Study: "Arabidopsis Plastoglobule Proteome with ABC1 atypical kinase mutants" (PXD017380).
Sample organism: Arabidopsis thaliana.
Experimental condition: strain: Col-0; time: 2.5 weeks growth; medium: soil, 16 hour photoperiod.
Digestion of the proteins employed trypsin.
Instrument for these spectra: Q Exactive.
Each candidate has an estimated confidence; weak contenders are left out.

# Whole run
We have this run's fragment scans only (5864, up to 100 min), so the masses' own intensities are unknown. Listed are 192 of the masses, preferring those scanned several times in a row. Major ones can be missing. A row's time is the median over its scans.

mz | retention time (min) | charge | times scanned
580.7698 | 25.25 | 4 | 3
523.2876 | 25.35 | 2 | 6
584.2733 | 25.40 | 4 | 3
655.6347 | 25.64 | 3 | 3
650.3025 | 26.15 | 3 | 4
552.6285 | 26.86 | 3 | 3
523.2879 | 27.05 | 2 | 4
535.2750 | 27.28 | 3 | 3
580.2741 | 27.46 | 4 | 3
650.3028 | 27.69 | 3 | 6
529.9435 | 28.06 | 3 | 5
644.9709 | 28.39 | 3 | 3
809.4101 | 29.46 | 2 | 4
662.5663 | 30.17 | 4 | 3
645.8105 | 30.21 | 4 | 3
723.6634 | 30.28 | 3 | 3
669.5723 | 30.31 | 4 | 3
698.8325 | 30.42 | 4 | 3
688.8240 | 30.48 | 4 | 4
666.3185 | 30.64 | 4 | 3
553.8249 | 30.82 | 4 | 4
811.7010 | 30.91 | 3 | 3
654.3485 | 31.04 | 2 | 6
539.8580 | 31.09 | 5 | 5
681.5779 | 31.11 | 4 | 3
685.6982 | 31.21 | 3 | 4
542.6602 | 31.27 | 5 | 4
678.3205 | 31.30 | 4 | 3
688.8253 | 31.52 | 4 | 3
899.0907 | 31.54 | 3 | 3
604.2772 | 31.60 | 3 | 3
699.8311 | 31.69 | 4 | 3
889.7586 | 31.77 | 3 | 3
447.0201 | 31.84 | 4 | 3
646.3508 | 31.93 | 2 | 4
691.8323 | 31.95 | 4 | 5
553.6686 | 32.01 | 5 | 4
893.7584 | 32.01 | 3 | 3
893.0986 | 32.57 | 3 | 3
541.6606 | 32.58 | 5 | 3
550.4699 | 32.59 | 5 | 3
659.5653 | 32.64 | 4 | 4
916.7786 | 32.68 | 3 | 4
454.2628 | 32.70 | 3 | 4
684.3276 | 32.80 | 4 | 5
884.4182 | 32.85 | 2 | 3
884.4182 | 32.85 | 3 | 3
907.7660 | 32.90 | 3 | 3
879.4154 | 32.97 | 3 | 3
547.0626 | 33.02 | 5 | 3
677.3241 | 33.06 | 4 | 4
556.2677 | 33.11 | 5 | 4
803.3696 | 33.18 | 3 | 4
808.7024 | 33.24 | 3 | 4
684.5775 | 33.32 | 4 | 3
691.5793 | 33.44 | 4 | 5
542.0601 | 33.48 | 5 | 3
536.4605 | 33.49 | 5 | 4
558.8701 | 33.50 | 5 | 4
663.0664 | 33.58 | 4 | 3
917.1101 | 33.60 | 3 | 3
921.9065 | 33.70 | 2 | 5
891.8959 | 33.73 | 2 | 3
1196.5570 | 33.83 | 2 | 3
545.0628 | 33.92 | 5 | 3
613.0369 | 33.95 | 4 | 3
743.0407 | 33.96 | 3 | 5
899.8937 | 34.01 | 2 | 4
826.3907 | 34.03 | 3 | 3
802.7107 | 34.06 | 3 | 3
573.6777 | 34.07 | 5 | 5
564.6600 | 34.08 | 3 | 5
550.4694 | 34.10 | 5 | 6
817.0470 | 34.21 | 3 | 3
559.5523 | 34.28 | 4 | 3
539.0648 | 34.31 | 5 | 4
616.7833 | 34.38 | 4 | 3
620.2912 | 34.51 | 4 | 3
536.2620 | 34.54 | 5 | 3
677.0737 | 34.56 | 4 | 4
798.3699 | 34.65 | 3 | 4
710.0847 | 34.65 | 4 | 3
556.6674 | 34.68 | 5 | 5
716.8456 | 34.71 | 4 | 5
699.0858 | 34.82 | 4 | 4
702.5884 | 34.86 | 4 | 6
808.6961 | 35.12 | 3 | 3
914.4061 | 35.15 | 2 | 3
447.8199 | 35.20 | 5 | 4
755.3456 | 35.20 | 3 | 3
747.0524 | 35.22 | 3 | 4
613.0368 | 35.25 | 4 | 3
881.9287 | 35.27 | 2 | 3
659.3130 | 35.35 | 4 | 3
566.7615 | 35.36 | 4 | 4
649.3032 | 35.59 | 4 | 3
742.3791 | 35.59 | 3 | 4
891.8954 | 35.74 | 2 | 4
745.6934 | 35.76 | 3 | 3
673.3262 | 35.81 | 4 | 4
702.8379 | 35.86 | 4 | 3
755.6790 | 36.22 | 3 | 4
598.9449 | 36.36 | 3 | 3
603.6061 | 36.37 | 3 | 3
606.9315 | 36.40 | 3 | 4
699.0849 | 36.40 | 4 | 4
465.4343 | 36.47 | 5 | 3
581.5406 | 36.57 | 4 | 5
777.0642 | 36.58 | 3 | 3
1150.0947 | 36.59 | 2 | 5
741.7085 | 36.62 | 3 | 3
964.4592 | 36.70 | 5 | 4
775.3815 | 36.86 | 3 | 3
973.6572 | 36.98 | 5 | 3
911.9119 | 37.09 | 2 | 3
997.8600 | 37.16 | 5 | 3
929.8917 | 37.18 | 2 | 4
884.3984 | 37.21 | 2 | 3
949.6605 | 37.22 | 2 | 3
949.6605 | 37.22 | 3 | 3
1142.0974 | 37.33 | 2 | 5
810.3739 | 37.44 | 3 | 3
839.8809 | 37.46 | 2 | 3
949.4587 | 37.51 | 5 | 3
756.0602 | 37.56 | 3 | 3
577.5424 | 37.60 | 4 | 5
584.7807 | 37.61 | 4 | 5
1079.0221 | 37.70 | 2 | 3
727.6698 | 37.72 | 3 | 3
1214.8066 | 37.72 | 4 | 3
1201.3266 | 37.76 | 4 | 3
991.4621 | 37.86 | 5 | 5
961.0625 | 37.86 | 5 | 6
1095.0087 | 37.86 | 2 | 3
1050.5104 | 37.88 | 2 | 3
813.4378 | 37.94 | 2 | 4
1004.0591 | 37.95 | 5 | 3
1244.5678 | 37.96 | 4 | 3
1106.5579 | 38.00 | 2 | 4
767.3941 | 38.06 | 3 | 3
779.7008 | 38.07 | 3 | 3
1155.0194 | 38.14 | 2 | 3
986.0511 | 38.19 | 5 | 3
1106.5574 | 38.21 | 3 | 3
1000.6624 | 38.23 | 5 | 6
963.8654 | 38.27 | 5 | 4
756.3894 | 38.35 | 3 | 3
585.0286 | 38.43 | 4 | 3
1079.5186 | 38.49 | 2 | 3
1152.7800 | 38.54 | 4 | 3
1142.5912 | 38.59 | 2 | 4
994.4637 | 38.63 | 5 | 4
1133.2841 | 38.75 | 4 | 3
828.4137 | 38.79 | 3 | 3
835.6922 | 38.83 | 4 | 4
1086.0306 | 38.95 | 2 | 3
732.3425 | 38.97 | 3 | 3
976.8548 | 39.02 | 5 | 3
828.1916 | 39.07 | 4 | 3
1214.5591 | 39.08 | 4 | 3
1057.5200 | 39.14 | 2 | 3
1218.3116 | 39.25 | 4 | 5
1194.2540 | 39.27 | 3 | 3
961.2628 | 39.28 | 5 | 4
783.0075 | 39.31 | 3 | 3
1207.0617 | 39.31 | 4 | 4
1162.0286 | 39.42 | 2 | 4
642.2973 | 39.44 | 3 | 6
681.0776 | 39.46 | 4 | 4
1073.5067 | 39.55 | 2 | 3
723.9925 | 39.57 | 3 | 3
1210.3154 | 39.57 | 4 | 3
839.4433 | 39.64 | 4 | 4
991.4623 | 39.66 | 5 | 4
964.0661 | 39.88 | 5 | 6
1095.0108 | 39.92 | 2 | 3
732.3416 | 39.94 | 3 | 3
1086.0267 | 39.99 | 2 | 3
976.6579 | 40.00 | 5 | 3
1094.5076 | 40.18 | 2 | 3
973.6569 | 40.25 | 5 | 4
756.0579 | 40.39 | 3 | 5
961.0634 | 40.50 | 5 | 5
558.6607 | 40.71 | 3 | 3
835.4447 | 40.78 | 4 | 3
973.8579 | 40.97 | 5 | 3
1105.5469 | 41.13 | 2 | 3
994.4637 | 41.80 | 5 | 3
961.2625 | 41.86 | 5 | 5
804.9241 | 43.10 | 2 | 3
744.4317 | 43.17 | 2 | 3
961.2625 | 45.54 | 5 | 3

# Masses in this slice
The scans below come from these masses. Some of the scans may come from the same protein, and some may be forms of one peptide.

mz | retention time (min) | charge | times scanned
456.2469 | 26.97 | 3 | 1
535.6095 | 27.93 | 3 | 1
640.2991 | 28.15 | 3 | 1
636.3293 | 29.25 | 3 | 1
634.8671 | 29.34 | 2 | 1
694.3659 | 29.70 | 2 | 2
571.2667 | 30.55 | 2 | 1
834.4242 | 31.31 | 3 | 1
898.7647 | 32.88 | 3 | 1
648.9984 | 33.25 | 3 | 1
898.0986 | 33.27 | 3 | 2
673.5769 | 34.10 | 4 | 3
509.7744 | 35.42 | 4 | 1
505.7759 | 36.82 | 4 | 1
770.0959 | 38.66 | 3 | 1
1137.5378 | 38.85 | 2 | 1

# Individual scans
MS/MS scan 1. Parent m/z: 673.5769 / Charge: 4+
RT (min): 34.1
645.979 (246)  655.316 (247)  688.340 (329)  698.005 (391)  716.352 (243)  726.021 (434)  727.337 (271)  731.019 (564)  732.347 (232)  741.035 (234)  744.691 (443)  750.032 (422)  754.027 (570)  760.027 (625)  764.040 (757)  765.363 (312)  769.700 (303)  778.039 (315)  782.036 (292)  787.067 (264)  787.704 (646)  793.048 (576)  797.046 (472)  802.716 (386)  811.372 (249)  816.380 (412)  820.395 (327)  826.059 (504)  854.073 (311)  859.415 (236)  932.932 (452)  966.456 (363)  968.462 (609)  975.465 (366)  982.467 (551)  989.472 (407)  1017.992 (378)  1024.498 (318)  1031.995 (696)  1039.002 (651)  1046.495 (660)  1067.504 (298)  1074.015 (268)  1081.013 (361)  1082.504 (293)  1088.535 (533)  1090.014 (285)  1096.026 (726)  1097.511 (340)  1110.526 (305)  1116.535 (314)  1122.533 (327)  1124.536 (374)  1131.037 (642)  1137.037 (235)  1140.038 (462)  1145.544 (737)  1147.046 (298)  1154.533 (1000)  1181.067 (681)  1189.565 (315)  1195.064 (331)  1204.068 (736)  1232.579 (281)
Best hit: unknown

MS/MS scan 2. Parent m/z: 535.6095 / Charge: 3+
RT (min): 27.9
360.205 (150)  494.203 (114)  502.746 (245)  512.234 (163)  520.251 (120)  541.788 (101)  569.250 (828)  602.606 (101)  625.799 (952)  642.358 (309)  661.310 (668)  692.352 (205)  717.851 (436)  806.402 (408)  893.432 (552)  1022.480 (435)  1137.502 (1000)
Best hit: GILAIDESNATC[Carbamidomethyl]GKR
Confidence: near certain
Protein: Fructose-bisphosphate aldolase 3, chloroplastic (FBA3, Q9ZU52)
Identified fragments:
| m/z | ion |
|---|---|
| 569.250 | y10++ |
| 625.799 | y11++ |
| 661.310 | y12++ |
| 692.352 | y6 |
| 717.851 | y13++ |
| 806.402 | y7 |
| 893.432 | y8 |
| 1022.480 | y9 |
| 1137.502 | y10 |

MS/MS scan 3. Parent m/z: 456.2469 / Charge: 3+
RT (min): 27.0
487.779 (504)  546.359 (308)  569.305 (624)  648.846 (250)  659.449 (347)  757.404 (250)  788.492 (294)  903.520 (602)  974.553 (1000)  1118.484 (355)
Best hit: ASAYADELVKTAK
Confidence: near certain
Protein: Fructose-bisphosphate aldolase 1, chloroplastic (FBA1, Q9SJU4)
Identified fragments:
| m/z | ion |
|---|---|
| 487.779 | y9++ |
| 546.359 | y5 |
| 569.305 | y10++ |
| 659.449 | y6 |
| 788.492 | y7 |
| 903.520 | y8 |
| 974.553 | y9 |

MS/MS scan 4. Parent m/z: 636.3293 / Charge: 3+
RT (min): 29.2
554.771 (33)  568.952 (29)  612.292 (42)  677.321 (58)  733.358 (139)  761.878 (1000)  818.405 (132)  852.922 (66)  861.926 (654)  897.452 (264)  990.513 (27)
Best hit: LASIGLEN[Deamidated]TEANRQAYR
Confidence: toss-up
Competing matches: LASIGLENTEAN[Deamidated]RQAYR (long shot); LASIGLENTEANRQ[Deamidated]AYR (long shot)
These differ only in where the modification sits.
Protein: Fructose-bisphosphate aldolase 1, chloroplastic (FBA1, Q9SJU4)
Identified fragments under the best match:
| m/z | ion |
|---|---|
| 554.771 | y9++ |
| 612.292 | y10++ |
| 733.358 | y12++ |
| 761.878 | y13++ |
| 818.405 | y14++ |
| 852.922 | y15-H2O++ |
| 861.926 | y15++ |
| 897.452 | y16++ |

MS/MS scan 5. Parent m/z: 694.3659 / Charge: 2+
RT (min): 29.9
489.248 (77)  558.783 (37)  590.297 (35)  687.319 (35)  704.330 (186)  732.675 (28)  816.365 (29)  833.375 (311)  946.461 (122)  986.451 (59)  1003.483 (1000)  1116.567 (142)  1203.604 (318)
Best hit: LASIGLENTEANR
Confidence: near certain
Protein: Fructose-bisphosphate aldolase 1, chloroplastic (FBA1, Q9SJU4)
Identified fragments:
| m/z | ion |
|---|---|
| 489.248 | y4 |
| 558.783 | y10++ |
| 590.297 | y5 |
| 687.319 | y6-NH3 |
| 704.330 | y6 |
| 833.375 | y7 |
| 946.461 | y8 |
| 986.451 | y9-NH3 |
| 1003.483 | y9 |
| 1116.567 | y10 |
| 1203.604 | y11 |

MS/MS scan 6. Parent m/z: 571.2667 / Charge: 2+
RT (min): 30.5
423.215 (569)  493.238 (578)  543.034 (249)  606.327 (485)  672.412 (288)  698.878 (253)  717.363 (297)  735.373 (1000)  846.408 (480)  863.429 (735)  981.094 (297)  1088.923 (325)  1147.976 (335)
Best hit: DYQELMNTK
Confidence: very likely
Protein: Keratin, type II cytoskeletal 1 (KRT1, P04264, Homo sapiens) (or a close relative), a common contaminant
Identified fragments:
| m/z | ion |
|---|---|
| 423.215 | y7-H2O++ |
| 493.238 | y4 |
| 606.327 | y5 |
| 717.363 | y6-H2O |
| 735.373 | y6 |
| 846.408 | y7-NH3 |
| 863.429 | y7 |

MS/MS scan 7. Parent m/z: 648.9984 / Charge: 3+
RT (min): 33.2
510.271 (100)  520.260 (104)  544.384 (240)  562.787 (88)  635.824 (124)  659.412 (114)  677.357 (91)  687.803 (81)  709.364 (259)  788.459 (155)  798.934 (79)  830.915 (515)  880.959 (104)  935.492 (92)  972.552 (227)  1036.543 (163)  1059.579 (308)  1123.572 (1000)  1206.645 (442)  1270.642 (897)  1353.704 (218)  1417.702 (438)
Best hit: NAVGSVFFSTM[Oxidation]EDGKIVK
Confidence: near certain
Protein: Phytyl ester synthase 1, chloroplastic (PES1, Q9ZVN2)
Identified fragments:
| m/z | ion |
|---|---|
| 510.271 | b6-H2O |
| 544.384 | y5 |
| 635.824 | y11++ |
| 659.412 | y6 |
| 677.357 | y12-CH4SO++ |
| 709.364 | y12++ |
| 788.459 | y7 |
| 830.915 | y15++ |
| 935.492 | y8 |
| 1036.543 | y9 |
| 1059.579 | y10-CH4SO |
| 1123.572 | y10 |
| 1206.645 | y11-CH4SO |
| 1270.642 | y11 |
| 1353.704 | y12-CH4SO |
| 1417.702 | y12 |

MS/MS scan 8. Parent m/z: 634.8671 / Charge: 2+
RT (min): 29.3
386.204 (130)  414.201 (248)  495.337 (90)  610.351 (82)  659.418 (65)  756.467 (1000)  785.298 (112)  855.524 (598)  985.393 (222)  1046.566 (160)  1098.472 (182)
Best hit: DANIVPGIKVDK
Confidence: very likely
Protein: Fructose-bisphosphate aldolase 3, chloroplastic (FBA3, Q9ZU52)
Identified fragments:
| m/z | ion |
|---|---|
| 386.204 | a4 |
| 414.201 | b4 |
| 659.418 | y6 |
| 756.467 | y7 |
| 855.524 | y8 |

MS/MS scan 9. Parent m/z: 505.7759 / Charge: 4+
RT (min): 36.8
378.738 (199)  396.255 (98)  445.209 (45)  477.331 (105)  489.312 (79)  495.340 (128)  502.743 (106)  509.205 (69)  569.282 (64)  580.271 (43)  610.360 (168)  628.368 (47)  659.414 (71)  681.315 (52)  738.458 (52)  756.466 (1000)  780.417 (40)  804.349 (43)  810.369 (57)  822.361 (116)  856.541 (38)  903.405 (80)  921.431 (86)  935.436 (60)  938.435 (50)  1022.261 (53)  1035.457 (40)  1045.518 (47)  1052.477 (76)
Best hit: MVDVLVEQNIVPGIKVDK and an aluminium ion in place of three protons (+23.958 Da), position not fixed by the fragments
Confidence: toss-up
Protein: Fructose-bisphosphate aldolase 2, chloroplastic (FBA2, Q944G9) (or a close relative), if the peptide is right
Identified fragments:
| m/z | ion |
|---|---|
| 378.738 | y7++ |
| 489.312 | y4 |
| 610.360 | internal-PGIKVD |
| 659.414 | y6 |
| 681.315 | b6 |
| 738.458 | y7-H2O |
| 756.466 | y7 |
| 810.369 | b7 |
| 938.435 | b8 |
| 1035.457 | b9-NH3 |
| 1052.477 | b9 |

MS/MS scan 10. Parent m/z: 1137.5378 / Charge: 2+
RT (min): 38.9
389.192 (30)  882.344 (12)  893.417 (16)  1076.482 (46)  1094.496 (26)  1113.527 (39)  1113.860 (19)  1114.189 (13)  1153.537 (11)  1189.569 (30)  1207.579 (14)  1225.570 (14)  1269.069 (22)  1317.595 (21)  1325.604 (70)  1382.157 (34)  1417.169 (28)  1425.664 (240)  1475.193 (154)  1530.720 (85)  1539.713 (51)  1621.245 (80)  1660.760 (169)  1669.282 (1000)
Best hit: GDGHDSVAAQKEETSSIEEKR via the M+1 peak
Confidence: toss-up
Protein: Similarity to heat shock protein (Q9FND5), if the peptide is right
Identified fragments:
| m/z | ion |
|---|---|
| 1189.569 | y10-H2O |
| 1207.579 | y10 |

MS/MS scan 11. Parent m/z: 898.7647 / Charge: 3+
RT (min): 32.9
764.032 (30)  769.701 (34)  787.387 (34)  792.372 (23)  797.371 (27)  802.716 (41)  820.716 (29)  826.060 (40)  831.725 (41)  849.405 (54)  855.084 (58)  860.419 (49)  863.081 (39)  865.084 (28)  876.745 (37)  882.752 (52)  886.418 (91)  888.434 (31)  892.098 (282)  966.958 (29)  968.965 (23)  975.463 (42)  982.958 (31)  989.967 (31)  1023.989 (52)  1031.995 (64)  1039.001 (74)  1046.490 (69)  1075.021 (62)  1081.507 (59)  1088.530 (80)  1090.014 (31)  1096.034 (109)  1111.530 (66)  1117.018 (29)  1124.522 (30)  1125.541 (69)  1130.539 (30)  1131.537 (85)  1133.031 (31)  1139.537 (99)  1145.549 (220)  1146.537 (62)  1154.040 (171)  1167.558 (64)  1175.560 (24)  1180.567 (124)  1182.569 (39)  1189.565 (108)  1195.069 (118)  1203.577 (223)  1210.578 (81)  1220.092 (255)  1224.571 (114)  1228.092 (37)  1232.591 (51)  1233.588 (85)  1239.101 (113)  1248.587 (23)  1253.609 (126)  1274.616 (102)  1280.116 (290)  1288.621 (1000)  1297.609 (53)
Best hit: not identified

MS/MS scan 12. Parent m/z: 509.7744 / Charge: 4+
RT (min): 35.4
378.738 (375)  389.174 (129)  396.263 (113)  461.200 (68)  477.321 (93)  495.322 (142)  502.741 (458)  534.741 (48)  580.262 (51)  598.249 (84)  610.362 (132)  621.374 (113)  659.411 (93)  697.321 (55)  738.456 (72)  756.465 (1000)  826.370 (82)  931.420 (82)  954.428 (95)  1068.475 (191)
Best hit: M[Oxidation]VDVLVEQNIVPGIKVDK plus an aluminium ion in place of three protons (+23.958 Da), site not determined
Confidence: toss-up
Protein: Fructose-bisphosphate aldolase 2, chloroplastic (FBA2, Q944G9) (or a close relative), if the peptide is right
Identified fragments:
| m/z | ion |
|---|---|
| 378.738 | y7++ |
| 396.263 | internal-PGIK |
| 598.249 | b5 |
| 610.362 | internal-PGIKVD |
| 659.411 | y6 |
| 697.321 | b6 |
| 738.456 | y7-H2O |
| 756.465 | y7 |
| 826.370 | b7 |
| 954.428 | b8 |
| 1068.475 | b9 |

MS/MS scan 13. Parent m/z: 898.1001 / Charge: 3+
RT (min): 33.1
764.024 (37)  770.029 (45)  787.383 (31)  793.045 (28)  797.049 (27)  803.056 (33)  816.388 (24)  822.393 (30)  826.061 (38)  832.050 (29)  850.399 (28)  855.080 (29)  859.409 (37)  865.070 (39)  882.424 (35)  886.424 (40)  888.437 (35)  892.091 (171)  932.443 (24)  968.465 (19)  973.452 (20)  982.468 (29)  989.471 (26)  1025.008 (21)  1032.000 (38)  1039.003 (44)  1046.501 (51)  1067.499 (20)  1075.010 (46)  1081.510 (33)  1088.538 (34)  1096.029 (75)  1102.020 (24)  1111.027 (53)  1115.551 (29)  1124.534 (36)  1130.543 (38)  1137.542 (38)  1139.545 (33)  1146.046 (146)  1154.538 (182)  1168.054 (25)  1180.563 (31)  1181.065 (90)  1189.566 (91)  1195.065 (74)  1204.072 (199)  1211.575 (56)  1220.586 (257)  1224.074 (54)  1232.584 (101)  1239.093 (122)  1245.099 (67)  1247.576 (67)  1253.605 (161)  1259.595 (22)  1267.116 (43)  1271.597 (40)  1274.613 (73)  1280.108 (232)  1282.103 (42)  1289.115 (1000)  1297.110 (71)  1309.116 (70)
Best hit: WAEVLSADAFSAFEDAGLDDIKAVK with an aluminium ion in place of three protons (+23.958 Da); the site is not settled
Confidence: long shot
Competing matches: DLVSC[Carbamidomethyl]WRHLQLC[Carbamidomethyl]FETEESARR (long shot)
More than one sequence is compatible with the scan.
Protein: Organellar oligopeptidase A, chloroplastic/mitochondrial (OOP, Q94AM1) (or a close relative), if the peptide is right
Identified fragments under the best match:
| m/z | ion |
|---|---|
| 892.091 | prec-H2O+++ |
| 968.465 | y18++ |
| 1224.074 | b23++ |
| 1245.099 | y24-NH3++ |
| 1253.605 | y24++ |

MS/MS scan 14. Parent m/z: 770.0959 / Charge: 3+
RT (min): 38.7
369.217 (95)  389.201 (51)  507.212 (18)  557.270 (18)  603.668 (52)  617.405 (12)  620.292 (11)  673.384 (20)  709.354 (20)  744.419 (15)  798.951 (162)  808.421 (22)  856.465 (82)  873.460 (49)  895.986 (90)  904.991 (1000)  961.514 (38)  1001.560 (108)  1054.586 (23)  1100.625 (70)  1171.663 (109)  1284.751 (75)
Best hit: TVVSIPN[Deamidated]GPSALAVKEAAWGLAR
Confidence: near certain
Protein: Fructose-bisphosphate aldolase 2, chloroplastic (FBA2, Q944G9) (or a close relative)
Identified fragments:
| m/z | ion |
|---|---|
| 369.217 | b4-H2O |
| 673.384 | y6 |
| 744.419 | y7 |
| 798.951 | y16++ |
| 856.465 | y17++ |
| 873.460 | y8 |
| 895.986 | y18-H2O++ |
| 904.991 | y18++ |
| 1001.560 | y9 |
| 1054.586 | y21++ |
| 1100.625 | y10 |
| 1171.663 | y11 |
| 1284.751 | y12 |

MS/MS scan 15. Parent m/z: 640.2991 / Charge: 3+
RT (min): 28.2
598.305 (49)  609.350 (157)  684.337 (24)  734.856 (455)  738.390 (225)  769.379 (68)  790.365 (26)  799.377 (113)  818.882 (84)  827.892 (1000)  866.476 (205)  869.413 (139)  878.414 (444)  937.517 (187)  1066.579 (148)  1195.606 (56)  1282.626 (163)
Best hit: YTGEGESEEAK[Label:13C(6)]EGM[Oxidation]FVK[Label:13C(6)]
Confidence: near certain
Protein: Fructose-bisphosphate aldolase 2, chloroplastic (FBA2, Q944G9) (or a close relative)
Identified fragments:
| m/z | ion |
|---|---|
| 598.305 | y10++ |
| 734.856 | y13++ |
| 790.365 | y14-H2O++ |
| 799.377 | y14++ |
| 818.882 | y15-H2O++ |
| 827.892 | y15++ |
| 866.476 | y7 |
| 869.413 | y16-H2O++ |
| 878.414 | y16++ |
| 937.517 | y8 |
| 1066.579 | y9 |
| 1195.606 | y10 |
| 1282.626 | y11 |

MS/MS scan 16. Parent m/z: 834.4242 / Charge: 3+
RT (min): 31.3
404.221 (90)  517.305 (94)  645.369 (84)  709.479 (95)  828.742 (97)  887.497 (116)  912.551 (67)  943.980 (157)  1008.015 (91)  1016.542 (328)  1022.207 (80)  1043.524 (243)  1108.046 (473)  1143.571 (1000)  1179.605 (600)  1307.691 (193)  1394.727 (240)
Best hit: SKAEAESLYQSKYEELQITAGR
Confidence: near certain
Protein: Keratin, type II cytoskeletal 1 (KRT1, P04264, Homo sapiens) (or a close relative), a common contaminant
Identified fragments:
| m/z | ion |
|---|---|
| 404.221 | y4 |
| 517.305 | y5 |
| 645.369 | y6 |
| 828.742 | prec-NH3+++ |
| 887.497 | y8 |
| 1008.015 | y17++ |
| 1016.542 | y9 |
| 1043.524 | y18++ |
| 1108.046 | y19++ |
| 1143.571 | y20++ |
| 1179.605 | y10 |
| 1307.691 | y11 |
| 1394.727 | y12 |

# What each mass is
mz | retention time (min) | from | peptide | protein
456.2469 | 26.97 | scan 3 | ASAYADELVKTAK | FBA1
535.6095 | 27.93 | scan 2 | GILAIDESNATC[Carbamidomethyl]GKR | FBA3
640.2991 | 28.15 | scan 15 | YTGEGESEEAK[Label:13C(6)]EGM[Oxidation]FVK[Label:13C(6)] | FBA2 (or a close relative)
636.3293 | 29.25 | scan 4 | LASIGLEN[Deamidated]TEANRQAYR (site uncertain) | FBA1
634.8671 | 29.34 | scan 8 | DANIVPGIKVDK | FBA3
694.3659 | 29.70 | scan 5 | LASIGLENTEANR | FBA1
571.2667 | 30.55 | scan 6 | DYQELMNTK | KRT1 of Homo sapiens (or a close relative), a contaminant
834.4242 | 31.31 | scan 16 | SKAEAESLYQSKYEELQITAGR | KRT1 of Homo sapiens (or a close relative), a contaminant
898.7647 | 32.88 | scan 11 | not assigned | -
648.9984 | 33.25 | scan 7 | NAVGSVFFSTM[Oxidation]EDGKIVK | PES1
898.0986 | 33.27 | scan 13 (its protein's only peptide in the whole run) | WAEVLSADAFSAFEDAGLDDIKAVK with an aluminium ion in place of three protons (+23.958 Da); the site is not settled (only a guess) | OOP (or a close relative), if the peptide is right (rests on one peptide)
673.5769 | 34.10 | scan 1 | not assigned | -
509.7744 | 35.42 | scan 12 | M[Oxidation]VDVLVEQNIVPGIKVDK, carrying an aluminium ion in place of three protons (+23.958 Da) at an undetermined site (only a guess) | FBA2 (or a close relative), if the peptide is right
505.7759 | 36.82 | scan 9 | MVDVLVEQNIVPGIKVDK plus an aluminium ion in place of three protons (+23.958 Da), site not determined (only a guess) | FBA2 (or a close relative), if the peptide is right
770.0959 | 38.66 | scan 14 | TVVSIPN[Deamidated]GPSALAVKEAAWGLAR | FBA2 (or a close relative)
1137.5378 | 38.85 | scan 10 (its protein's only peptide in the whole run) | GDGHDSVAAQKEETSSIEEKR via the M+1 peak (uncertain) | Similarity to heat shock protein (Q9FND5), if the peptide is right (rests on one peptide)

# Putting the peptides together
- Scans 2 and 8: 2 peptides of Fructose-bisphosphate aldolase 3, chloroplastic (FBA3, Q9ZU52). These scans cover residues 61-75 and 131-142 of its 391 residues.
- Scans 3, 4 and 5: 3 peptides of Fructose-bisphosphate aldolase 1, chloroplastic (FBA1, Q9SJU4). These scans cover residues 49-61 and 84-100 of its 399 residues.
- Scans 6 and 16: 2 peptides of Keratin, type II cytoskeletal 1 (KRT1, P04264, Homo sapiens), a common contaminant. These scans cover residues 365-386 and 464-472 of its 644 residues.
- Scans 14 and 15: 2 peptides of Fructose-bisphosphate aldolase 2, chloroplastic (FBA2, Q944G9). These scans cover residues 188-210 and 378-394 of its 398 residues. Each could also come from a close relative. Scans 9 and 12 may belong here too.